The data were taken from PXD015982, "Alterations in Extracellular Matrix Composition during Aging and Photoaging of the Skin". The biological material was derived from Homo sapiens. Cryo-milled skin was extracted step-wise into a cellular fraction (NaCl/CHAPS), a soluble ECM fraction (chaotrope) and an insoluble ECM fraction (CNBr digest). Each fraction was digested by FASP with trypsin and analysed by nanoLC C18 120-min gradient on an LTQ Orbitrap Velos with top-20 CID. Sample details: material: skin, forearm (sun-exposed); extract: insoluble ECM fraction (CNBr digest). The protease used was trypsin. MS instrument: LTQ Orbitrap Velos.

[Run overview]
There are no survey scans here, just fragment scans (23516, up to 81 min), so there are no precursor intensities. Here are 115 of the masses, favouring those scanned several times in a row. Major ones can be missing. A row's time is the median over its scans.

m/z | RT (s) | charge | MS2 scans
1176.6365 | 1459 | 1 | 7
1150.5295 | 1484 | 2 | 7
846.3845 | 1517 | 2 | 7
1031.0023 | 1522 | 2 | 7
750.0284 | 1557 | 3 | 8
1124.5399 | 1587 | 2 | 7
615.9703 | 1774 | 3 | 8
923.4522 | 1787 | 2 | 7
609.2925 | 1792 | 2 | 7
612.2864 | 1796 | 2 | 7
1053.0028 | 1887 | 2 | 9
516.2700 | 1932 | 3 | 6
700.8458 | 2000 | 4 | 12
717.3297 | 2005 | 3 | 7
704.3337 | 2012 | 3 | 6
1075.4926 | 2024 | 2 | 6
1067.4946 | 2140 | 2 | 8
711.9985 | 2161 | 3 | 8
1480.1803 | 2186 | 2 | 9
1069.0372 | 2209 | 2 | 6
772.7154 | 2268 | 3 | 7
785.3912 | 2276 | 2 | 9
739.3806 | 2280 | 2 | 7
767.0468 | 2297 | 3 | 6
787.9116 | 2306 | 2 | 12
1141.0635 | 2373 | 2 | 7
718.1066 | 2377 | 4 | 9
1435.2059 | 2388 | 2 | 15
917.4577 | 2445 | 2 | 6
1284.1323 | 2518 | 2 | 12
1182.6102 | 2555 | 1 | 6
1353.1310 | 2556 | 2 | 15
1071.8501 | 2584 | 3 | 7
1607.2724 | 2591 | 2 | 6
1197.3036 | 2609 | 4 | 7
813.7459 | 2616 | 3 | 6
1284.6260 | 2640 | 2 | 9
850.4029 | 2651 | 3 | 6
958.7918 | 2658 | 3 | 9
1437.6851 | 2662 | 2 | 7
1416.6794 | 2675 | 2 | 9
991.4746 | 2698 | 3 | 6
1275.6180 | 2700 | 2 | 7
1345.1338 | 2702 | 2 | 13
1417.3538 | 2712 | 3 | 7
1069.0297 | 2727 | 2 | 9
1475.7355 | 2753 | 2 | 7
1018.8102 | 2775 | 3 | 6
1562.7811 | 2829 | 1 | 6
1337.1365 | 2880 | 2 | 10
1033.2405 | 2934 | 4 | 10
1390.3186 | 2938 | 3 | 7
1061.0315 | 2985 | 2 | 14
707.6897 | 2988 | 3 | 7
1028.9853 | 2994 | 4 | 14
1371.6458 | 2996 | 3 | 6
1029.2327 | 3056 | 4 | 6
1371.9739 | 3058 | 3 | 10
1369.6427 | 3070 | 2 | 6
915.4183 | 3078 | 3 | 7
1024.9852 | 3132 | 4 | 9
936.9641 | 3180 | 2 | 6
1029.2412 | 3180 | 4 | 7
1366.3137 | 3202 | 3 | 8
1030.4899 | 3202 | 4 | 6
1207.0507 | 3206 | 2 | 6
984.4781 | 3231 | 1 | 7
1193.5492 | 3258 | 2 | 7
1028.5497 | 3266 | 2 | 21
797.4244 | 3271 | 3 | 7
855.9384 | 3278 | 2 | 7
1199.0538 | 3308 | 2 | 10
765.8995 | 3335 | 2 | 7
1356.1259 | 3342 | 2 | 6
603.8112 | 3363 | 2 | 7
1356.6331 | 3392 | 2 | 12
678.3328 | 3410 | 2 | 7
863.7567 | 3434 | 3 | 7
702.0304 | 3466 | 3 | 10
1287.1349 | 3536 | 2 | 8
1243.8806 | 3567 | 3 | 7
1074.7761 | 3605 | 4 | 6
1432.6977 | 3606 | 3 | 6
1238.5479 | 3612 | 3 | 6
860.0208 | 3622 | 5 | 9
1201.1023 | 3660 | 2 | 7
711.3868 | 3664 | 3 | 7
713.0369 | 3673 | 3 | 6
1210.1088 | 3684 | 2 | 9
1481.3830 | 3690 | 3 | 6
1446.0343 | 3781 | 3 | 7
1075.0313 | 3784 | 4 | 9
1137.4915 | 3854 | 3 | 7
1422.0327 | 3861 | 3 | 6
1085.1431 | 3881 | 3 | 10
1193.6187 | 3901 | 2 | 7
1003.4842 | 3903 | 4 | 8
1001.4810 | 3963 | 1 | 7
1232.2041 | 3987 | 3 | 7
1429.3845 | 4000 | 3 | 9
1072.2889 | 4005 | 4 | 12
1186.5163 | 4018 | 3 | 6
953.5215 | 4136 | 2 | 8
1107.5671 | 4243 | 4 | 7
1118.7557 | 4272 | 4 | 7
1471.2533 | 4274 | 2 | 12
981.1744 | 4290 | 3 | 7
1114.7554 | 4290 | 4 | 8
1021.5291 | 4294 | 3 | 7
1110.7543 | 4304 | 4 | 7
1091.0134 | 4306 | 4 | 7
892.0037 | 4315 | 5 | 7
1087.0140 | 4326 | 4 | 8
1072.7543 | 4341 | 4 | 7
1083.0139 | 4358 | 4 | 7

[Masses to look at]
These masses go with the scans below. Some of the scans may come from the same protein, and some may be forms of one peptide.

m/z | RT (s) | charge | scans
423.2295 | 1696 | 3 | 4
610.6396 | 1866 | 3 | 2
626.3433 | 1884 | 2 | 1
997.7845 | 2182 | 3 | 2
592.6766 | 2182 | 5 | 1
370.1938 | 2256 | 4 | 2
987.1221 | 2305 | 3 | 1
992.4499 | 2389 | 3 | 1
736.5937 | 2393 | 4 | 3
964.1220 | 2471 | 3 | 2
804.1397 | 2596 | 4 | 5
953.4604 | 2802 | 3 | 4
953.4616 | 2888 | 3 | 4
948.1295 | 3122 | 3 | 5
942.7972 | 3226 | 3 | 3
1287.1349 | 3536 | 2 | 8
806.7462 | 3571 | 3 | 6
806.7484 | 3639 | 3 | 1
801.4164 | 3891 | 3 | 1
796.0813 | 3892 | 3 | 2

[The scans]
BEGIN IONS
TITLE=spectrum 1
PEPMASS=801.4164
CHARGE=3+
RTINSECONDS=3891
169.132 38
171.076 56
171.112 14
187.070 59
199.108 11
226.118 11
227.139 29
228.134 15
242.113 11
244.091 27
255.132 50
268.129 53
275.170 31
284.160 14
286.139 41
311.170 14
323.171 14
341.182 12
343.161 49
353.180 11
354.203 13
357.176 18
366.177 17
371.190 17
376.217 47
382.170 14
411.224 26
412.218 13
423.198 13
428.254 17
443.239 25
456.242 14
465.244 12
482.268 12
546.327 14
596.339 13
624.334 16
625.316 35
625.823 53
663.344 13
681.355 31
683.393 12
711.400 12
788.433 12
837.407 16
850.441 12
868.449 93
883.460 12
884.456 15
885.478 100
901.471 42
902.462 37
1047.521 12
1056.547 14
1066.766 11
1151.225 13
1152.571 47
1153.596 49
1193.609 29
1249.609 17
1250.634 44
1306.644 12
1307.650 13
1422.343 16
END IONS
Sequence: GEVGLP[Oxidation]GLSGP[Oxidation]VGPPGNPGANGLTGAK, probability 0.70
From: Collagen alpha-2(I) chain (COL1A2, P08123), if the peptide is right
Identified fragments: 171.08 (int. P[Oxidation]G); 171.11 (int. GL); 187.07 (b2); 226.12 (int. PGA); 227.14 (int. LP[Oxidation]); 268.13 (b3-H2O); 275.17 (y3); 284.16 (int. GLP[Oxidation]); 286.14 (b3); 341.18 (int. GLP[Oxidation]G); 343.16 (b4); 357.18 (int. SGP[Oxidation]V); 366.18 (int. PPGN); 371.19 (int. P[Oxidation]GLS); 376.22 (y4); 423.20 (int. PGNPG); 443.24 (y10 2+); 456.24 (b5); 546.33 (y6); 625.82 (y14 2+); 788.43 (y9); 868.45 (y10-NH3); 883.46 (b10); 885.48 (y10); 1056.55 (y12); 1152.57 (b13); 1153.60 (y13); 1250.63 (y14); 1307.65 (y15)

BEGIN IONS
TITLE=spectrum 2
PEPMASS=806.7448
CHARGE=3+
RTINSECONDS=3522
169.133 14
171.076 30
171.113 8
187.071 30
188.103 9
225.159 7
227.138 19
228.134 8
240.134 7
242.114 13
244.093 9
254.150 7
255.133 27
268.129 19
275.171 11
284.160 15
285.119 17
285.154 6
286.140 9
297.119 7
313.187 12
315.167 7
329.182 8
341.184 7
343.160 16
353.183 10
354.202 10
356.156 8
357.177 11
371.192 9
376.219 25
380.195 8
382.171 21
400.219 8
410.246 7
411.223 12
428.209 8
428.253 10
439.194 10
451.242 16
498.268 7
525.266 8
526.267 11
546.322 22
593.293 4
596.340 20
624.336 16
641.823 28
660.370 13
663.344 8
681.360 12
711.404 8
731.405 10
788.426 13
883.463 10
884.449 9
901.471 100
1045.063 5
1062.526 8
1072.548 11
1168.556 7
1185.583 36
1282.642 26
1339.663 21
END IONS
Sequence: GEVGLP[Oxidation]GLSGPVGPP[Oxidation]GNP[Oxidation]GANGLTGAK, probability 0.55; alternatively GEVGLPGLSGP[Oxidation]VGPP[Oxidation]GNP[Oxidation]GANGLTGAK, probability 0.10
Too few site-determining ions to place the modification firmly.
From: Collagen alpha-2(I) chain (COL1A2, P08123), if the peptide is right
Identified fragments (first sequence): 171.08 (int. P[Oxidation]G); 171.11 (int. GL); 187.07 (b2); 227.14 (int. LP[Oxidation]); 242.11 (int. SGP); 254.15 (int. GPV); 268.13 (b3-H2O); 275.17 (y3); 284.16 (int. GLP[Oxidation]); 285.12 (int. P[Oxidation]GN); 285.15 (int. NGL); 286.14 (b3); 315.17 (a4); 329.18 (int. GLTG); 341.18 (int. GLP[Oxidation]G); 343.16 (b4); 356.16 (int. NP[Oxidation]GA); 371.19 (int. P[Oxidation]GLS); 376.22 (y4); 382.17 (int. PP[Oxidation]GN); 451.24 (y10 2+); 525.27 (int. P[Oxidation]GLSGP); 546.32 (y6); 593.29 (y13 2+); 641.82 (y14 2+); 660.37 (y7); 731.41 (y8); 788.43 (y9); 883.46 (b10); 884.45 (y10-NH3); 901.47 (y10); 1072.55 (y12); 1168.56 (y13-NH3); 1185.58 (y13); 1282.64 (y14); 1339.66 (y15)

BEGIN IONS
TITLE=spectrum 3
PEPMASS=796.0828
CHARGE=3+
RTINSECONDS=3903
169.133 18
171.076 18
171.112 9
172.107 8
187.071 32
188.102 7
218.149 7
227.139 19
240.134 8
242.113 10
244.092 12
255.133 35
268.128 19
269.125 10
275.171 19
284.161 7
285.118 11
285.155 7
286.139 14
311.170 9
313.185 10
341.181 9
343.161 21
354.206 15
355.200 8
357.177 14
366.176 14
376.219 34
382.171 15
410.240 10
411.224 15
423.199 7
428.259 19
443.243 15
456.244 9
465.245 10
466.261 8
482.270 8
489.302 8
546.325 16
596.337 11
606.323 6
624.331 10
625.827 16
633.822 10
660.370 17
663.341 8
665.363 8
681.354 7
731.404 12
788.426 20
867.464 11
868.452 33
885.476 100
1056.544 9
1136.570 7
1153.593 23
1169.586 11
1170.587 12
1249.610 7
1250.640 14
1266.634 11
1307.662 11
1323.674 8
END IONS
Sequence: GEVGLP[Oxidation]GLSGPVGPPGNPGANGLTGAK, probability 0.65; alternatively GEVGLPGLSGPVGPP[Oxidation]GNPGANGLTGAK, probability 0.05
Too few site-determining ions to place the modification firmly.
From: Collagen alpha-2(I) chain (COL1A2, P08123), if the peptide is right
Identified fragments (first sequence): 171.08 (int. P[Oxidation]G); 171.11 (int. GL); 187.07 (b2); 218.15 (y2); 227.14 (int. LP[Oxidation]); 242.11 (int. SGP); 268.13 (b3-H2O); 269.13 (int. PGN); 275.17 (y3); 284.16 (int. GLP[Oxidation]); 285.16 (int. NGL); 286.14 (b3); 311.17 (int. GPVG); 341.18 (int. GLP[Oxidation]G); 343.16 (b4); 366.18 (int. PPGN); 376.22 (y4); 423.20 (int. PGNPG); 443.24 (y10 2+); 456.24 (b5); 489.30 (y5); 546.33 (y6); 625.83 (y14 2+); 660.37 (y7); 731.40 (y8); 788.43 (y9); 867.46 (y10-H2O); 868.45 (y10-NH3); 885.48 (y10); 1056.54 (y12); 1136.57 (y13-NH3); 1153.59 (y13); 1250.64 (y14); 1307.66 (y15)

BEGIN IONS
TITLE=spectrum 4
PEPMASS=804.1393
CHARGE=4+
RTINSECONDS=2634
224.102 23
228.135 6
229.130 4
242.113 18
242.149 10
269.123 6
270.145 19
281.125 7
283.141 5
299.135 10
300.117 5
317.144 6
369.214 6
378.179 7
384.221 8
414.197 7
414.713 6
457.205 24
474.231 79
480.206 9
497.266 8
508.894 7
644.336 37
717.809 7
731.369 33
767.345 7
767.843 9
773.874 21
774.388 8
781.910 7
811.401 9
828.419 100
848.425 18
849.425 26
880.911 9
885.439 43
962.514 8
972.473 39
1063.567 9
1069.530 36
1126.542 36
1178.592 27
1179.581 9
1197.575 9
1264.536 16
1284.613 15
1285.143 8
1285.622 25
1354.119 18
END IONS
Sequence: GPSGPP[Oxidation]GPDGNKGEP[Oxidation]GVVGAVGTAGPSGPSGLP[Oxidation]GER, probability 0.30
From: Collagen alpha-2(I) chain (COL1A2, P08123), if the peptide is right
Identified fragments: 224.10 (b3-H2O); 228.14 (int. VGA); 242.11 (b3); 270.15 (int. P[Oxidation]GV); 281.13 (b4-H2O); 299.14 (b4); 300.12 (int. GEP[Oxidation]); 369.21 (int. P[Oxidation]GVV); 378.18 (b5-H2O); 414.71 (y8 2+); 457.21 (y4-NH3); 474.23 (y4); 480.21 (int. PP[Oxidation]GPD); 644.34 (y6); 731.37 (y7); 811.40 (y8-NH3); 828.42 (y8); 885.44 (y9); 972.47 (y10); 1069.53 (y11); 1126.54 (y12); 1179.58 (y13-H2O); 1197.58 (y13); 1285.62 (b30 2+)

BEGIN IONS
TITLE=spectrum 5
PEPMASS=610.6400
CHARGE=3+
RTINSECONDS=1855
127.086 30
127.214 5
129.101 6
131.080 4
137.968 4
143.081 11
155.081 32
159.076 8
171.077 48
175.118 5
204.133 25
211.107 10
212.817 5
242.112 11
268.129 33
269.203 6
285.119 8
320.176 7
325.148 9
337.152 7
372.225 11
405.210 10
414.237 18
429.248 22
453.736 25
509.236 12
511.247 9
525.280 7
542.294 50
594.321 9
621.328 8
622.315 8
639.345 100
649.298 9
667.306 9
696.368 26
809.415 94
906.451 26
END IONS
Sequence: TGPP[Oxidation]GPSGISGPP[Oxidation]GPP[Oxidation]GPAGK, probability 0.65
From: Collagen alpha-2(I) chain (COL1A2, P08123), if the peptide is right
Identified fragments: 127.09 (int. GP-CO); 129.10 (y1-H2O); 131.08 (a2); 143.08 (int. P[Oxidation]G-CO); 155.08 (int. GP); 159.08 (b2); 171.08 (int. P[Oxidation]G); 204.13 (y2); 211.11 (int. PP[Oxidation]); 242.11 (int. GPS); 268.13 (int. GPP[Oxidation]); 320.18 (y7 2+); 325.15 (int. GPP[Oxidation]G); 372.23 (y4); 405.21 (y9 2+); 429.25 (y5); 453.74 (y10 2+); 509.24 (int. PP[Oxidation]GPSG); 542.29 (y6); 622.32 (y7-NH3); 639.35 (y7); 649.30 (b8-H2O); 667.31 (b8); 696.37 (y8); 809.42 (y9); 906.45 (y10)

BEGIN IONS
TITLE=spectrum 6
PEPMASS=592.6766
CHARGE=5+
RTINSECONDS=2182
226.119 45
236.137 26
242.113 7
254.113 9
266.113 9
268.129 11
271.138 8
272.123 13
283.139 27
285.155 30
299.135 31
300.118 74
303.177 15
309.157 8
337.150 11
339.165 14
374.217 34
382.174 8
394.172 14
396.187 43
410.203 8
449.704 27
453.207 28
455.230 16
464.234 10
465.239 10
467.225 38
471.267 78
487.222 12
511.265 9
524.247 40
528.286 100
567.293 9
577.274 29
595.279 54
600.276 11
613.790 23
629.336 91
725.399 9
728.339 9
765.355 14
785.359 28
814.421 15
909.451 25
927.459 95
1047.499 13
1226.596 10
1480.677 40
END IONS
Sequence: GPP[Oxidation]GAAGAP[Oxidation]GPQGFQGPAGEP[Oxidation]GEP[Oxidation]GQTGPAGAR, probability 0.35
From: Collagen alpha-2(I) chain (COL1A2, P08123), if the peptide is right
Identified fragments: 226.12 (int. PQ); 236.14 (y5 2+); 242.11 (int. P[Oxidation]GA); 268.13 (b3); 271.14 (int. AAGA); 283.14 (int. GPQ); 299.14 (int. P[Oxidation]GQ); 300.12 (int. GEP[Oxidation]); 303.18 (y3); 339.17 (int. PP[Oxidation]GA); 374.22 (y4); 396.19 (b5); 410.20 (int. PP[Oxidation]GAA); 453.21 (int. P[Oxidation]GPQG); 455.23 (y10-H2O 2+); 464.23 (y10 2+); 467.23 (b6); 471.27 (y5); 511.27 (y6-NH3); 524.25 (b7); 528.29 (y6); 577.27 (b8-H2O); 595.28 (b8); 600.28 (int. P[Oxidation]GPQGF); 613.79 (y13 2+); 629.34 (y7); 765.36 (b10); 814.42 (y9); 909.45 (y10-H2O); 927.46 (y10); 1047.50 (b13)

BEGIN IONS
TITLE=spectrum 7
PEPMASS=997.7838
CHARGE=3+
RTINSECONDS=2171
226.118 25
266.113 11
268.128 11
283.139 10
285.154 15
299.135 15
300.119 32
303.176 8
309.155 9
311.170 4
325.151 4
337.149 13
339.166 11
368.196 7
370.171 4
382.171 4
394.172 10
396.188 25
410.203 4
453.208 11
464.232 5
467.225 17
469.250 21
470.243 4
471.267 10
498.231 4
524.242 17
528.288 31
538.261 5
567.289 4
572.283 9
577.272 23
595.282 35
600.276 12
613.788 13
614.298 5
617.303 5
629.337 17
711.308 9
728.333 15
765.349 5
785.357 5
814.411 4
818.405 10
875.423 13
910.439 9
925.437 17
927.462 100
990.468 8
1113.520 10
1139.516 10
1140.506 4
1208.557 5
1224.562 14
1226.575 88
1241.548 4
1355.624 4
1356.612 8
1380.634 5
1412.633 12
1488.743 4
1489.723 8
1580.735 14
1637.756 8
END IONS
Sequence: GPP[Oxidation]GAAGAP[Oxidation]GP[Oxidation]QGFQGP[Oxidation]AGEP[Oxidation]GEP[Oxidation]GQTGPAGAR, probability 0.70
From: Collagen alpha-2(I) chain (COL1A2, P08123), if the peptide is right
Identified fragments: 226.12 (int. GPA); 268.13 (b3); 283.14 (int. GPAG); 299.14 (int. GP[Oxidation]Q); 300.12 (int. GEP[Oxidation]); 303.18 (y3); 325.15 (b4); 339.17 (int. PP[Oxidation]GA); 370.17 (int. QGP[Oxidation]A); 396.19 (b5); 410.20 (int. PP[Oxidation]GAA); 464.23 (y10 2+); 467.23 (b6); 471.27 (y5); 524.24 (b7); 528.29 (y6); 567.29 (a8); 577.27 (b8-H2O); 595.28 (b8); 613.79 (y13 2+); 629.34 (y7); 765.35 (b10); 814.41 (y9); 910.44 (y10-NH3); 927.46 (y10); 1113.52 (y12); 1208.56 (y13-H2O); 1226.58 (y13); 1355.62 (y14); 1412.63 (y15)

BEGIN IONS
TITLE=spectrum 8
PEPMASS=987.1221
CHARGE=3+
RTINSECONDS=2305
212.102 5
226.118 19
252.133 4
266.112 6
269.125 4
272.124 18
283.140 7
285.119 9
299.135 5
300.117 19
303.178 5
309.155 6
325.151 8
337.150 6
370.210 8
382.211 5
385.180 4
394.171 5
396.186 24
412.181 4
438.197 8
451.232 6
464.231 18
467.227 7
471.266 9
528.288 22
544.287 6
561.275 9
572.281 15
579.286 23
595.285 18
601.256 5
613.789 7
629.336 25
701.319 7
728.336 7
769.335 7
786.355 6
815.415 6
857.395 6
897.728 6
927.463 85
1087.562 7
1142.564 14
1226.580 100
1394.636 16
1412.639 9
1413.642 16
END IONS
Sequence: unidentified

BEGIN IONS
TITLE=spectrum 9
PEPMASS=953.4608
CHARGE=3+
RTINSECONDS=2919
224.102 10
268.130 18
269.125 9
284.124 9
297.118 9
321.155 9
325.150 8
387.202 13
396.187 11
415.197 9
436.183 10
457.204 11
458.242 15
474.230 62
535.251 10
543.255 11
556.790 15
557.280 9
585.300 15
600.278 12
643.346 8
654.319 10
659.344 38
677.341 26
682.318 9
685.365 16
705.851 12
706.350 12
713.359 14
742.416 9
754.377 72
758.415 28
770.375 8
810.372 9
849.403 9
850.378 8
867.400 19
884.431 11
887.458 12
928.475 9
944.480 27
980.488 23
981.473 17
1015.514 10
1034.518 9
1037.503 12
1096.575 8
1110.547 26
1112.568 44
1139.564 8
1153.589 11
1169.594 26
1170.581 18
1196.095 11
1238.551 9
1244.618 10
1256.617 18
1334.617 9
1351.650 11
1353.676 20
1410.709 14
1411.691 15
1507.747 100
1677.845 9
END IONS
Sequence: GEQGPP[Oxidation]GPP[Oxidation]GFQGLPGPSGPAGEVGKP[Oxidation]GER, probability 0.65
From: Collagen alpha-2(I) chain (COL1A2, P08123), if the peptide is right
Identified fragments: 268.13 (int. GPP[Oxidation]); 297.12 (b3-H2O); 325.15 (int. GPP[Oxidation]G); 396.19 (int. QGPP[Oxidation]); 415.20 (int. PP[Oxidation]GF); 457.20 (y4-NH3); 474.23 (y4); 535.25 (int. PP[Oxidation]GPP[Oxidation]G); 543.26 (int. PP[Oxidation]GFQ); 556.79 (y11 2+); 585.30 (y12 2+); 600.28 (int. PP[Oxidation]GFQG); 659.34 (y6); 677.34 (y14 2+); 705.85 (y15 2+); 706.35 (y15 2+ iso1); 754.38 (y16 2+); 758.42 (y7); 887.46 (y8); 944.48 (y9); 1015.51 (y10); 1110.55 (y23 2+); 1112.57 (y11); 1169.59 (y12); 1238.55 (b13); 1256.62 (y13); 1353.68 (y14); 1410.71 (y15); 1507.75 (y16); 1677.85 (y18)

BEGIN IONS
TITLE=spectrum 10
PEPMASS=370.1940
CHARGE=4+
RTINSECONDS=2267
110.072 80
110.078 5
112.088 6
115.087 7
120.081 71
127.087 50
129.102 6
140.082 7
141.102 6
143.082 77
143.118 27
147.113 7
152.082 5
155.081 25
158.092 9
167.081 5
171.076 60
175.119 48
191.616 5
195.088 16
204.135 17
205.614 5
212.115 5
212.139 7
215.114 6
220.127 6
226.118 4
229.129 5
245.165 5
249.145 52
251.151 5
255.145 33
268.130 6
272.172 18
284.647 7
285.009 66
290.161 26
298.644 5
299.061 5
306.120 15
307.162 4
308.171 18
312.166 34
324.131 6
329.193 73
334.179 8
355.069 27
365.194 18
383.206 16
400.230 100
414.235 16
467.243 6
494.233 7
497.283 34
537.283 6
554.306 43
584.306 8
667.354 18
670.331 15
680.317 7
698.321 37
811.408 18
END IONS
Sequence: GLHGEFGLP[Oxidation]GPAGPR, probability 0.90
From: Collagen alpha-2(I) chain (COL1A2, P08123)
Identified fragments: 110.07 (immonium H); 112.09 (immonium R-NH3); 120.08 (immonium F); 127.09 (int. GP-CO); 143.08 (int. P[Oxidation]G-CO); 143.12 (a2); 155.08 (int. GP); 158.09 (y1-NH3); 171.08 (int. P[Oxidation]G); 175.12 (y1); 195.09 (int. HG); 226.12 (int. GPA); 249.15 (y5 2+); 251.15 (int. LH); 255.15 (y2-NH3); 268.13 (int. P[Oxidation]GP); 272.17 (y2); 290.16 (b3-H2O); 306.12 (int. HGE-H2O); 308.17 (b3); 312.17 (y3-NH3); 324.13 (int. HGE); 329.19 (y3); 334.18 (y7 2+); 365.19 (b4); 383.21 (y4-NH3); 400.23 (y4); 494.23 (b5); 497.28 (y5); 537.28 (y6-NH3); 554.31 (y6); 667.35 (y7); 670.33 (a7); 680.32 (b7-H2O); 698.32 (b7); 811.41 (b8)

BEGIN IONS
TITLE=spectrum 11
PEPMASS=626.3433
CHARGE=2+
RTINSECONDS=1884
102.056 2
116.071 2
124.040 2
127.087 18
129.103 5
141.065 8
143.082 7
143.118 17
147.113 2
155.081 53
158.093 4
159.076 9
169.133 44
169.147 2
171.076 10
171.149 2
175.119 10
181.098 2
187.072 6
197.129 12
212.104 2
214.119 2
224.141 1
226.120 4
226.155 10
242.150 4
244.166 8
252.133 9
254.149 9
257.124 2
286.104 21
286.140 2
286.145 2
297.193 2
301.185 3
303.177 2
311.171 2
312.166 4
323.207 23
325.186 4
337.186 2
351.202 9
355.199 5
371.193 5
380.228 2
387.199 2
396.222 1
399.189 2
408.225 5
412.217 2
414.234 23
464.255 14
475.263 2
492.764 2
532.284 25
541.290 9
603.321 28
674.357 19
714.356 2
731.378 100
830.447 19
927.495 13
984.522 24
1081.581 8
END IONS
Sequence: GIPGPVGAAGATGAR, probability 0.99
From: Collagen alpha-2(I) chain (COL1A2, P08123)
Identified fragments: 127.09 (int. PG-CO); 141.07 (int. TG-H2O); 143.08 (int. AA); 143.12 (a2); 155.08 (int. PG); 158.09 (y1-NH3); 159.08 (int. TG); 169.13 (int. PV-CO); 175.12 (y1); 197.13 (int. PV); 252.13 (int. PGP); 254.15 (int. GPV); 257.12 (int. GAAG); 297.19 (a4); 303.18 (y3); 311.17 (int. GPVG); 325.19 (b4); 351.20 (int. PGPV); 387.20 (y4-NH3); 396.22 (int. PVGAA); 408.23 (int. PGPVG); 464.26 (y11 2+); 475.26 (y5); 492.76 (y12 2+); 532.28 (y6); 541.29 (y13 2+); 603.32 (y7); 674.36 (y8); 714.36 (y9-NH3); 731.38 (y9); 830.45 (y10); 927.50 (y11); 984.52 (y12); 1081.58 (y13)

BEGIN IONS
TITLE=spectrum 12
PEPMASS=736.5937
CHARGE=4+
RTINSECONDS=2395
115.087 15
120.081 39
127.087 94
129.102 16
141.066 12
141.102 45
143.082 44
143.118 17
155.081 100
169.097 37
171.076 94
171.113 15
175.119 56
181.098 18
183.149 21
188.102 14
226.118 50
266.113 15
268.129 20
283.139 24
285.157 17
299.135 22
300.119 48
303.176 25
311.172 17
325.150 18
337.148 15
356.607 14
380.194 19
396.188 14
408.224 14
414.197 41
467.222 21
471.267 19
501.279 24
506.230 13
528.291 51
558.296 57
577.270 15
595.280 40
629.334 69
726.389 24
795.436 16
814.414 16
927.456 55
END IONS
Sequence: GPP[Oxidation]GAAGAPGPQGFQGPAGEP[Oxidation]GEP[Oxidation]GQTGPAGAR, probability 0.20; alternatively GPP[Oxidation]GAAGAP[Oxidation]GPQGFQGPAGEPGEP[Oxidation]GQTGPAGAR, probability 0.15
Too few site-determining ions to place the modification firmly.
From: Collagen alpha-2(I) chain (COL1A2, P08123), if the peptide is right
Identified fragments (first sequence): 115.09 (int. AA-CO); 120.08 (immonium F); 127.09 (a2); 141.10 (int. AP-CO); 143.08 (int. AA); 155.08 (b2); 169.10 (int. AP); 171.08 (int. P[Oxidation]G); 175.12 (y1); 226.12 (int. PQ); 268.13 (b3); 283.14 (int. GPQ); 299.14 (int. P[Oxidation]GQ); 300.12 (int. GEP[Oxidation]); 303.18 (y3); 325.15 (b4); 380.19 (int. PGPQ); 396.19 (b5); 467.22 (b6); 471.27 (y5); 506.23 (b7-H2O); 528.29 (y6); 577.27 (b8-H2O); 595.28 (b8); 629.33 (y7); 814.41 (y9); 927.46 (y10)

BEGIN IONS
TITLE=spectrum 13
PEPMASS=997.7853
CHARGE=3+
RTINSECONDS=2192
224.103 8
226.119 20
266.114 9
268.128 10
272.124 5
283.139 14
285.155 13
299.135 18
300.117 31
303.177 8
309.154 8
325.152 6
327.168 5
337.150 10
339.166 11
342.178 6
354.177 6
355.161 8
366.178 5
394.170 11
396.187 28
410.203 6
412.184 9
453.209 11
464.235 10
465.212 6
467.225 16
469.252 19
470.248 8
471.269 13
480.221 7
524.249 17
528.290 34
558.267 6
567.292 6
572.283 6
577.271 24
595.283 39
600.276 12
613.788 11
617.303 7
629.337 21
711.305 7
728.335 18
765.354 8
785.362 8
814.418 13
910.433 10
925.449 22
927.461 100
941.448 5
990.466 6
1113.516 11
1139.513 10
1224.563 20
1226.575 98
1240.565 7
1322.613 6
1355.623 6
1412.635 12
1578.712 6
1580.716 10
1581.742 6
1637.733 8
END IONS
Sequence: GPP[Oxidation]GAAGAP[Oxidation]GP[Oxidation]QGFQGP[Oxidation]AGEP[Oxidation]GEP[Oxidation]GQTGPAGAR, probability 0.30
From: Collagen alpha-2(I) chain (COL1A2, P08123), if the peptide is right
Identified fragments: 226.12 (int. GPA); 268.13 (b3); 283.14 (int. GPAG); 299.14 (int. GP[Oxidation]Q); 300.12 (int. GEP[Oxidation]); 303.18 (y3); 325.15 (b4); 327.17 (int. TGPA); 339.17 (int. PP[Oxidation]GA); 355.16 (int. AP[Oxidation]GP[Oxidation]); 396.19 (b5); 410.20 (int. PP[Oxidation]GAA); 412.18 (int. P[Oxidation]GP[Oxidation]Q); 464.24 (y10 2+); 467.23 (b6); 471.27 (y5); 524.25 (b7); 528.29 (y6); 567.29 (a8); 577.27 (b8-H2O); 595.28 (b8); 613.79 (y13 2+); 629.34 (y7); 765.35 (b10); 814.42 (y9); 910.43 (y10-NH3); 927.46 (y10); 1113.52 (y12); 1226.58 (y13); 1355.62 (y14); 1412.64 (y15); 1578.71 (y17-H2O)

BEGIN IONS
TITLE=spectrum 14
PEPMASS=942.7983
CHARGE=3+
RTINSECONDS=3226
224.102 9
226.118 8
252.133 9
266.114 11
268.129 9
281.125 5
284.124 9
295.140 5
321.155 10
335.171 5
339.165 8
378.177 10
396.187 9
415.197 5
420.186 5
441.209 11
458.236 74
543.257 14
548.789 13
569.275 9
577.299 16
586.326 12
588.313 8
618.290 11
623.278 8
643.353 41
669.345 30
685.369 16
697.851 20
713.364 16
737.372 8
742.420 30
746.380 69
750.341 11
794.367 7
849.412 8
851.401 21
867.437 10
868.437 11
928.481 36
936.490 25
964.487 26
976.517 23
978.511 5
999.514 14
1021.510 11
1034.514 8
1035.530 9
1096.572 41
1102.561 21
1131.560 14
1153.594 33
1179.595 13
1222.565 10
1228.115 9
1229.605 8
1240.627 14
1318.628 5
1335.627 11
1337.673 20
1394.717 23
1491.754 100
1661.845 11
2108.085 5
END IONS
Sequence: GEQGPPGPP[Oxidation]GFQGLPGPSGPAGEVGKPGER, probability 0.70
From: Collagen alpha-2(I) chain (COL1A2, P08123), if the peptide is right
Identified fragments: 226.12 (int. GPA); 252.13 (int. GPP); 266.11 (int. PGE-H2O); 268.13 (int. GPP[Oxidation]); 284.12 (int. PGE); 339.17 (int. PGPS); 396.19 (int. PGPSG); 415.20 (int. PP[Oxidation]GF); 441.21 (y4-NH3); 458.24 (y4); 543.26 (int. PP[Oxidation]GFQ); 548.79 (y11 2+); 569.28 (int. PGPP[Oxidation]GF); 577.30 (y12 2+); 586.33 (y5); 623.28 (b7); 643.35 (y6); 669.35 (y14 2+); 697.85 (y15 2+); 737.37 (y16-H2O 2+); 742.42 (y7); 746.38 (y16 2+); 928.48 (y9); 999.51 (y10); 1096.57 (y11); 1102.56 (y23 2+); 1153.59 (y12); 1179.60 (y25 2+); 1222.57 (b13); 1228.12 (y26 2+); 1240.63 (y13); 1335.63 (b14); 1337.67 (y14); 1394.72 (y15); 1491.75 (y16); 1661.85 (y18)

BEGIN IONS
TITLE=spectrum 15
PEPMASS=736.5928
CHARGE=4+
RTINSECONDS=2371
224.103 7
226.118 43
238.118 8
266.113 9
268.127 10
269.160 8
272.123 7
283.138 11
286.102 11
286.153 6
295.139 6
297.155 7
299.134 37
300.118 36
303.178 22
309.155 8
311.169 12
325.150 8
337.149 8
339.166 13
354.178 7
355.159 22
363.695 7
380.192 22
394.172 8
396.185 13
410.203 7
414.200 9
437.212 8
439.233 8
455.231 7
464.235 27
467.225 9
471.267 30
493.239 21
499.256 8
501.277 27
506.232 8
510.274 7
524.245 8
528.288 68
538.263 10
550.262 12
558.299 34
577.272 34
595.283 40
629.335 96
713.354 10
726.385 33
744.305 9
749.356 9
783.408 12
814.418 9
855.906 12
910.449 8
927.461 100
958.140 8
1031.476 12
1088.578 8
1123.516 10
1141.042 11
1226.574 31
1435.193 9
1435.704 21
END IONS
Sequence: GPP[Oxidation]GAAGAPGPQGFQGPAGEP[Oxidation]GEP[Oxidation]GQTGPAGAR, probability 0.35
From: Collagen alpha-2(I) chain (COL1A2, P08123), if the peptide is right
Identified fragments: 226.12 (int. PQ); 268.13 (b3); 283.14 (int. GPQ); 286.15 (y3-NH3); 297.16 (a4); 299.13 (int. P[Oxidation]GQ); 300.12 (int. GEP[Oxidation]); 303.18 (y3); 325.15 (b4); 339.17 (int. PP[Oxidation]GA); 354.18 (int. QGPA); 355.16 (int. PAGE); 380.19 (int. PGPQ); 396.19 (b5); 410.20 (int. PP[Oxidation]GAA); 437.21 (int. PGPQG); 455.23 (y10-H2O 2+); 464.24 (y10 2+); 467.23 (b6); 471.27 (y5); 506.23 (b7-H2O); 524.25 (b7); 528.29 (y6); 577.27 (b8-H2O); 595.28 (b8); 629.34 (y7); 749.36 (b10); 814.42 (y9); 927.46 (y10); 1226.57 (y13)

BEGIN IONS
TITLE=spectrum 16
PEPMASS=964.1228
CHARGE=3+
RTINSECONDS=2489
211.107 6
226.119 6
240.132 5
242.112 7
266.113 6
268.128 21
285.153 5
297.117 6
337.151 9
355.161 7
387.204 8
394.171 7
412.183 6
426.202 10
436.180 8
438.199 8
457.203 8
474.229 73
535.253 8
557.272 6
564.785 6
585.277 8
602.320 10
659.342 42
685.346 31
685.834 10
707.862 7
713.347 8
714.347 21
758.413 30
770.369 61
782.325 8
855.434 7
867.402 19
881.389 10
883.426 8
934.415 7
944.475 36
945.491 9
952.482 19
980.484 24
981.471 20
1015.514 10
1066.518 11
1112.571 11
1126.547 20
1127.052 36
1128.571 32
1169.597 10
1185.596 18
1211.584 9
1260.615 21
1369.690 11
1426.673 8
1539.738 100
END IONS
Sequence: GEQGPP[Oxidation]GPP[Oxidation]GFQGLP[Oxidation]GPSGP[Oxidation]AGEVGKP[Oxidation]GER, probability 0.35
From: Collagen alpha-2(I) chain (COL1A2, P08123), if the peptide is right
Identified fragments: 211.11 (int. PP[Oxidation]); 242.11 (int. GPS); 268.13 (int. GPP[Oxidation]); 297.12 (b3-H2O); 355.16 (int. P[Oxidation]GPS); 412.18 (int. EQGP); 438.20 (int. P[Oxidation]GPP[Oxidation]G); 457.20 (y4-NH3); 474.23 (y4); 535.25 (int. PP[Oxidation]GPP[Oxidation]G); 564.79 (y11 2+); 602.32 (y5); 659.34 (y6); 685.35 (y14 2+); 758.41 (y7); 770.37 (y16 2+); 855.43 (y18 2+); 944.48 (y9); 1015.51 (y10); 1126.55 (y23 2+); 1127.05 (y23 2+ iso1); 1128.57 (y11); 1185.60 (y12); 1211.58 (y25 2+); 1426.67 (y15); 1539.74 (y16)

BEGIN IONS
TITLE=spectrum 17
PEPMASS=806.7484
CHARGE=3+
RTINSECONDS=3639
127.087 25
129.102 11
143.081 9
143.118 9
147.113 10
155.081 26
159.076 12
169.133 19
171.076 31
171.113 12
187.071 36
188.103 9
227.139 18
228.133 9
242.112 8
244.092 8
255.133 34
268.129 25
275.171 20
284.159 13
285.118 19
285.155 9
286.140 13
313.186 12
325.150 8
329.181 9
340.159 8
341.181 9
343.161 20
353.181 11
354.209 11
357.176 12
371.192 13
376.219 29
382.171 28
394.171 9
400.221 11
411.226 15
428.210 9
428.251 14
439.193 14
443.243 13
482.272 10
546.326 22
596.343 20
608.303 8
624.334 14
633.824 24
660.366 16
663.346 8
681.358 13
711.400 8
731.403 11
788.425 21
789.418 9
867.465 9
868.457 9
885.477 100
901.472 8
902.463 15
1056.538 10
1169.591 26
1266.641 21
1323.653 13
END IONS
Sequence: GEVGLP[Oxidation]GLSGP[Oxidation]VGPP[Oxidation]GNPGANGLTGAK, probability 0.70
From: Collagen alpha-2(I) chain (COL1A2, P08123), if the peptide is right
Identified fragments: 127.09 (int. GP-CO); 129.10 (y1-H2O); 143.08 (int. P[Oxidation]G-CO); 143.12 (int. GL-CO); 147.11 (y1); 155.08 (int. GP); 159.08 (a2); 171.08 (int. P[Oxidation]G); 171.11 (int. GL); 187.07 (b2); 227.14 (int. LP[Oxidation]); 268.13 (b3-H2O); 275.17 (y3); 284.16 (int. GLP[Oxidation]); 285.12 (int. P[Oxidation]GN); 285.16 (int. NGL); 286.14 (b3); 325.15 (b4-H2O); 329.18 (int. GLTG); 340.16 (int. NPGA); 341.18 (int. GLP[Oxidation]G); 343.16 (b4); 357.18 (int. SGP[Oxidation]V); 371.19 (int. P[Oxidation]GLS); 376.22 (y4); 382.17 (int. PP[Oxidation]GN); 439.19 (int. P[Oxidation]GNPG); 443.24 (y10 2+); 546.33 (y6); 608.30 (b7-H2O); 633.82 (y14 2+); 660.37 (y7); 731.40 (y8); 788.43 (y9); 867.47 (y10-H2O); 868.46 (y10-NH3); 885.48 (y10); 1056.54 (y12); 1169.59 (y13); 1266.64 (y14); 1323.65 (y15)

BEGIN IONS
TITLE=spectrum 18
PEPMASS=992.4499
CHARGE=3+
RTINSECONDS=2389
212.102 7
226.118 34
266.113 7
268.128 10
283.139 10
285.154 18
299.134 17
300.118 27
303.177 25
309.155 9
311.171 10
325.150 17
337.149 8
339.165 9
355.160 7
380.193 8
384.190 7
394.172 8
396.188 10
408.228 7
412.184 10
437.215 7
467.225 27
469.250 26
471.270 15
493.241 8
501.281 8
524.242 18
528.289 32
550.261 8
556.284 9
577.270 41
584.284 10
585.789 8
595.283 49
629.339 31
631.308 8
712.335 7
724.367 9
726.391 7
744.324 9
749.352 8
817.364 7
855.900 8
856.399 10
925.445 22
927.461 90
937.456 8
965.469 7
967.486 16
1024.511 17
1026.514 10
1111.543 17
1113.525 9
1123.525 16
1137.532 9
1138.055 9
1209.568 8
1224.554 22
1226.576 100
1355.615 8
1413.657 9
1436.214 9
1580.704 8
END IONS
Sequence: GPP[Oxidation]GAAGAP[Oxidation]GP[Oxidation]QGFQGPAGEP[Oxidation]GEP[Oxidation]GQTGPAGAR, probability 0.20; alternatively GPP[Oxidation]GAAGAP[Oxidation]GPQGFQGP[Oxidation]AGEP[Oxidation]GEP[Oxidation]GQTGPAGAR, probability 0.10
Too few site-determining ions to place the modification firmly.
From: Collagen alpha-2(I) chain (COL1A2, P08123), if the peptide is right
Identified fragments (first sequence): 226.12 (int. GPA); 268.13 (b3); 283.14 (int. QGP); 299.13 (int. GP[Oxidation]Q); 300.12 (int. GEP[Oxidation]); 303.18 (y3); 325.15 (b4); 339.17 (int. PP[Oxidation]GA); 355.16 (int. AP[Oxidation]GP[Oxidation]); 384.19 (int. QTGP); 396.19 (b5); 412.18 (int. P[Oxidation]GP[Oxidation]Q); 467.23 (b6); 471.27 (y5); 524.24 (b7); 528.29 (y6); 577.27 (b8-H2O); 595.28 (b8); 629.34 (y7); 927.46 (y10); 1113.53 (y12); 1226.58 (y13); 1355.62 (y14)

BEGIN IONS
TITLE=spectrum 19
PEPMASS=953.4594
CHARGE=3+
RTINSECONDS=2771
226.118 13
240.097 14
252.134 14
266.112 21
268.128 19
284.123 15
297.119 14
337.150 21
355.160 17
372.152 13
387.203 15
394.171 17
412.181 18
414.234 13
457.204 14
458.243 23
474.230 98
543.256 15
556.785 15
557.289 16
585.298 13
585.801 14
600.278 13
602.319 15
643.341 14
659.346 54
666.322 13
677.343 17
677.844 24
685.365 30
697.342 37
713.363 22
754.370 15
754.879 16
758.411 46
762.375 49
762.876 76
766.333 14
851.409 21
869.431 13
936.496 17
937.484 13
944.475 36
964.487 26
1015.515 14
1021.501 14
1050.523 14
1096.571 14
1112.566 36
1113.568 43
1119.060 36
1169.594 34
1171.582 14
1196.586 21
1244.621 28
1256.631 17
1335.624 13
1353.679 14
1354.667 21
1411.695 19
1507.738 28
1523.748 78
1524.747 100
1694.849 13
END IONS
Sequence: GEQGPP[Oxidation]GPPGFQGLP[Oxidation]GPSGPAGEVGKP[Oxidation]GER, probability 0.20; alternatively GEQGPPGPP[Oxidation]GFQGLP[Oxidation]GPSGPAGEVGKP[Oxidation]GER, probability 0.20
Too few site-determining ions to place the modification firmly.
From: Collagen alpha-2(I) chain (COL1A2, P08123), if the peptide is right
Identified fragments (first sequence): 226.12 (int. GPA); 252.13 (int. GPP); 268.13 (int. GPP[Oxidation]); 297.12 (b3-H2O); 355.16 (int. P[Oxidation]GPS); 372.15 (b4); 412.18 (int. EQGP); 414.23 (int. EVGK); 457.20 (y4-NH3); 474.23 (y4); 556.79 (y11 2+); 557.29 (y11 2+ iso1); 585.30 (y12 2+); 585.80 (y12 2+ iso1); 602.32 (y5); 659.35 (y6); 677.34 (y14 2+); 677.84 (y14 2+ iso1); 697.34 (y15-NH3 2+); 758.41 (y7); 762.38 (y16 2+); 762.88 (y16 2+ iso1); 869.43 (y8-H2O); 944.48 (y9); 1015.52 (y10); 1112.57 (y11); 1113.57 (y11 iso1); 1169.59 (y12); 1256.63 (y13); 1335.62 (b14); 1353.68 (y14); 1523.75 (y16); 1524.75 (y16 iso1)

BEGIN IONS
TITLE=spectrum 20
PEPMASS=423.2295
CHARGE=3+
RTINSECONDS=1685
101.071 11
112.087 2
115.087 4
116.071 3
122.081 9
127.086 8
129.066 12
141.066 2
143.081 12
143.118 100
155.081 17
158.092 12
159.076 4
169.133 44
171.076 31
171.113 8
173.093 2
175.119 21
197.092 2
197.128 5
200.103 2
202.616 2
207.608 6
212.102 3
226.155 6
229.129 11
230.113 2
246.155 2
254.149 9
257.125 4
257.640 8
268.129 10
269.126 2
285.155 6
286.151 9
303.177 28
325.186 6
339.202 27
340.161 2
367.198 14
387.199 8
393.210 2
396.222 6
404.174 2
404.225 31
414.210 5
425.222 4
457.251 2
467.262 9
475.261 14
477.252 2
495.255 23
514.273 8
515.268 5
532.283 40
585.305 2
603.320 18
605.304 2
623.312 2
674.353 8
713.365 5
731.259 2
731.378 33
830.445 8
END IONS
Sequence: GIP[Oxidation]GPVGAAGATGAR, probability 0.50; alternatively GIPGP[Oxidation]VGAAGATGAR, probability 0.25
Too few site-determining ions to place the modification firmly.
From: Collagen alpha-2(I) chain (COL1A2, P08123), if the peptide is right
Identified fragments (first sequence): 101.07 (int. GA-CO); 112.09 (immonium R-NH3); 115.09 (int. AA-CO); 127.09 (int. GP-CO); 129.07 (int. GA); 141.07 (int. TG-H2O); 143.08 (int. AA); 143.12 (a2); 155.08 (int. GP); 158.09 (y1-NH3); 159.08 (int. TG); 169.13 (int. PV-CO); 171.08 (int. P[Oxidation]G); 171.11 (b2); 173.09 (int. AT); 175.12 (y1); 197.13 (int. PV); 200.10 (int. GAA); 202.62 (y4 2+); 212.10 (int. GAT-H2O); 229.13 (y2-NH3); 230.11 (int. GAT); 246.16 (y2); 254.15 (int. GPV); 257.13 (int. GAAG); 257.64 (y6-H2O 2+); 268.13 (int. P[Oxidation]GP); 286.15 (y3-NH3); 303.18 (y3); 325.19 (int. PVGA); 367.20 (int. P[Oxidation]GPV); 387.20 (y4-NH3); 396.22 (int. PVGAA); 404.23 (y4); 457.25 (y5-H2O); 475.26 (y5); 495.26 (int. P[Oxidation]GPVGA); 514.27 (y6-H2O); 532.28 (y6); 585.31 (y7-H2O); 603.32 (y7); 674.35 (y8); 713.37 (y9-H2O); 731.38 (y9); 830.45 (y10)

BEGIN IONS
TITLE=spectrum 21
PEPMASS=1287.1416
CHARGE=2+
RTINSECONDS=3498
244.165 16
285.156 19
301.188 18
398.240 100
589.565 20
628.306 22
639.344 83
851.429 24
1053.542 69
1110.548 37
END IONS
Sequence: GSDGSVGPVGPAGPIGSAGPP[Oxidation]GFP[Oxidation]GAPGPK, probability 0.35
From: Collagen alpha-2(I) chain (COL1A2, P08123), if the peptide is right
Identified fragments: 244.17 (y2); 301.19 (y3); 398.24 (y4); 639.34 (y7); 1053.54 (y11); 1110.55 (y12)

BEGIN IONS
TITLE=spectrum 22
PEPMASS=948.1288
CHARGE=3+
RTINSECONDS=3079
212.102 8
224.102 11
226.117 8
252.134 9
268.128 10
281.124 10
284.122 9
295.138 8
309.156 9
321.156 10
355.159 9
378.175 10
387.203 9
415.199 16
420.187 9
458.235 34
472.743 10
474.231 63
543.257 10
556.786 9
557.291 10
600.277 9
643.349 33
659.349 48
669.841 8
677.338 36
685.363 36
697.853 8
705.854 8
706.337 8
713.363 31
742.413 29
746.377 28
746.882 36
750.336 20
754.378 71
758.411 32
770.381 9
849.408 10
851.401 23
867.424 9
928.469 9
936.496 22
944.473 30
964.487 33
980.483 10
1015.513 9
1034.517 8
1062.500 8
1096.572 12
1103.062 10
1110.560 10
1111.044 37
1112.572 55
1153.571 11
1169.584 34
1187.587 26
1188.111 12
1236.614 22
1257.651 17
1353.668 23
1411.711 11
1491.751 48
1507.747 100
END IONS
Sequence: GEQGPPGPP[Oxidation]GFQGLPGPSGPAGEVGKP[Oxidation]GER, probability 0.30; alternatively GEQGPP[Oxidation]GPPGFQGLPGPSGPAGEVGKP[Oxidation]GER, probability 0.05
Too few site-determining ions to place the modification firmly.
From: Collagen alpha-2(I) chain (COL1A2, P08123), if the peptide is right
Identified fragments (first sequence): 226.12 (int. GPA); 252.13 (int. GPP); 268.13 (int. GPP[Oxidation]); 309.16 (int. GPPG); 355.16 (int. PAGE); 415.20 (int. PP[Oxidation]GF); 472.74 (y9 2+); 474.23 (y4); 543.26 (int. PP[Oxidation]GFQ); 556.79 (y11 2+); 557.29 (y11 2+ iso1); 600.28 (int. PP[Oxidation]GFQG); 659.35 (y6); 677.34 (y14 2+); 705.85 (y15 2+); 754.38 (y16 2+); 758.41 (y7); 944.47 (y9); 1015.51 (y10); 1110.56 (y23 2+); 1112.57 (y11); 1169.58 (y12); 1187.59 (y25 2+); 1353.67 (y14); 1507.75 (y16)

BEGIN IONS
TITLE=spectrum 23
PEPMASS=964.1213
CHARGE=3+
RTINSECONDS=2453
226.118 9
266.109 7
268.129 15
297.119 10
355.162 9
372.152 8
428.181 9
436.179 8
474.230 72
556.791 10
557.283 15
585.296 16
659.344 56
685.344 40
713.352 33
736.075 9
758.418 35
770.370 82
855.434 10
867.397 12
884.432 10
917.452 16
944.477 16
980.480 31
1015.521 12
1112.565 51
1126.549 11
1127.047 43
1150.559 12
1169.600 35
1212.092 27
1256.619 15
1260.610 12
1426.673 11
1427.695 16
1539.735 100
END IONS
Sequence: GEQGPP[Oxidation]GPP[Oxidation]GFQGLP[Oxidation]GP[Oxidation]SGPAGEVGKP[Oxidation]GER, probability 0.35
From: Collagen alpha-2(I) chain (COL1A2, P08123), if the peptide is right
Identified fragments: 226.12 (int. GPA); 268.13 (int. GPP[Oxidation]); 297.12 (b3-H2O); 355.16 (int. P[Oxidation]SGP); 372.15 (b4); 474.23 (y4); 556.79 (y11 2+); 585.30 (y12 2+); 659.34 (y6); 685.34 (y14 2+); 758.42 (y7); 770.37 (y16 2+); 855.43 (y18 2+); 944.48 (y9); 1015.52 (y10); 1112.57 (y11); 1126.55 (y23 2+); 1169.60 (y12); 1256.62 (y13); 1426.67 (y15); 1539.74 (y16)

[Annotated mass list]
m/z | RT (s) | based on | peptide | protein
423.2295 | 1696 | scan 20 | GIP[Oxidation]GPVGAAGATGAR (only a guess) | COL1A2, if the peptide is right
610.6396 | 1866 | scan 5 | TGPP[Oxidation]GPSGISGPP[Oxidation]GPP[Oxidation]GPAGK (uncertain) | COL1A2, if the peptide is right
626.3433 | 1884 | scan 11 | GIPGPVGAAGATGAR | COL1A2
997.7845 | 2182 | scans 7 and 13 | GPP[Oxidation]GAAGAP[Oxidation]GP[Oxidation]QGFQGP[Oxidation]AGEP[Oxidation]GEP[Oxidation]GQTGPAGAR (uncertain) | COL1A2, if the peptide is right
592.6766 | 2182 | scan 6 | GPP[Oxidation]GAAGAP[Oxidation]GPQGFQGPAGEP[Oxidation]GEP[Oxidation]GQTGPAGAR (only a guess) | COL1A2, if the peptide is right
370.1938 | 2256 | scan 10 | GLHGEFGLP[Oxidation]GPAGPR | COL1A2
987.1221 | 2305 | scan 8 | unknown | -
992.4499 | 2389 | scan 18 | GPP[Oxidation]GAAGAP[Oxidation]GP[Oxidation]QGFQGPAGEP[Oxidation]GEP[Oxidation]GQTGPAGAR (only a guess) | COL1A2, if the peptide is right
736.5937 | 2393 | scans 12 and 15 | GPP[Oxidation]GAAGAPGPQGFQGPAGEP[Oxidation]GEP[Oxidation]GQTGPAGAR (only a guess) | COL1A2, if the peptide is right
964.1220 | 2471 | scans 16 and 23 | GEQGPP[Oxidation]GPP[Oxidation]GFQGLP[Oxidation]GPSGP[Oxidation]AGEVGKP[Oxidation]GER (only a guess) | COL1A2, if the peptide is right
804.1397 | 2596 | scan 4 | GPSGPP[Oxidation]GPDGNKGEP[Oxidation]GVVGAVGTAGPSGPSGLP[Oxidation]GER (only a guess) | COL1A2, if the peptide is right
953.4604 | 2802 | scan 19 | GEQGPP[Oxidation]GPPGFQGLP[Oxidation]GPSGPAGEVGKP[Oxidation]GER (only a guess) | COL1A2, if the peptide is right
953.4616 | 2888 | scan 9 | GEQGPP[Oxidation]GPP[Oxidation]GFQGLPGPSGPAGEVGKP[Oxidation]GER (uncertain) | COL1A2, if the peptide is right
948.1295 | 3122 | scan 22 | GEQGPPGPP[Oxidation]GFQGLPGPSGPAGEVGKP[Oxidation]GER (only a guess) | COL1A2, if the peptide is right
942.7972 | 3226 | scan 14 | GEQGPPGPP[Oxidation]GFQGLPGPSGPAGEVGKPGER (uncertain) | COL1A2, if the peptide is right
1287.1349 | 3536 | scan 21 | GSDGSVGPVGPAGPIGSAGPP[Oxidation]GFP[Oxidation]GAPGPK (only a guess) | COL1A2, if the peptide is right
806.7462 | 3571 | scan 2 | GEVGLP[Oxidation]GLSGPVGPP[Oxidation]GNP[Oxidation]GANGLTGAK (uncertain) | COL1A2, if the peptide is right
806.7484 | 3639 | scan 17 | GEVGLP[Oxidation]GLSGP[Oxidation]VGPP[Oxidation]GNPGANGLTGAK (uncertain) | COL1A2, if the peptide is right
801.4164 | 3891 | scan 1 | GEVGLP[Oxidation]GLSGP[Oxidation]VGPPGNPGANGLTGAK (uncertain) | COL1A2, if the peptide is right
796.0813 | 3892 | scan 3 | GEVGLP[Oxidation]GLSGPVGPPGNPGANGLTGAK (uncertain) | COL1A2, if the peptide is right

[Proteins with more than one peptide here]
- Scans 10 and 11: 2 peptides of Collagen alpha-2(I) chain (COL1A2, P08123). These scans cover residues 328-342 and 574-588 of its 1366 residues. Scans 1, 2, 3, 4, 5, 6, 7, 9, 12, 13, 14, 15, 16, 17, 18, 19, 20, 21, 22 and 23 may belong here too.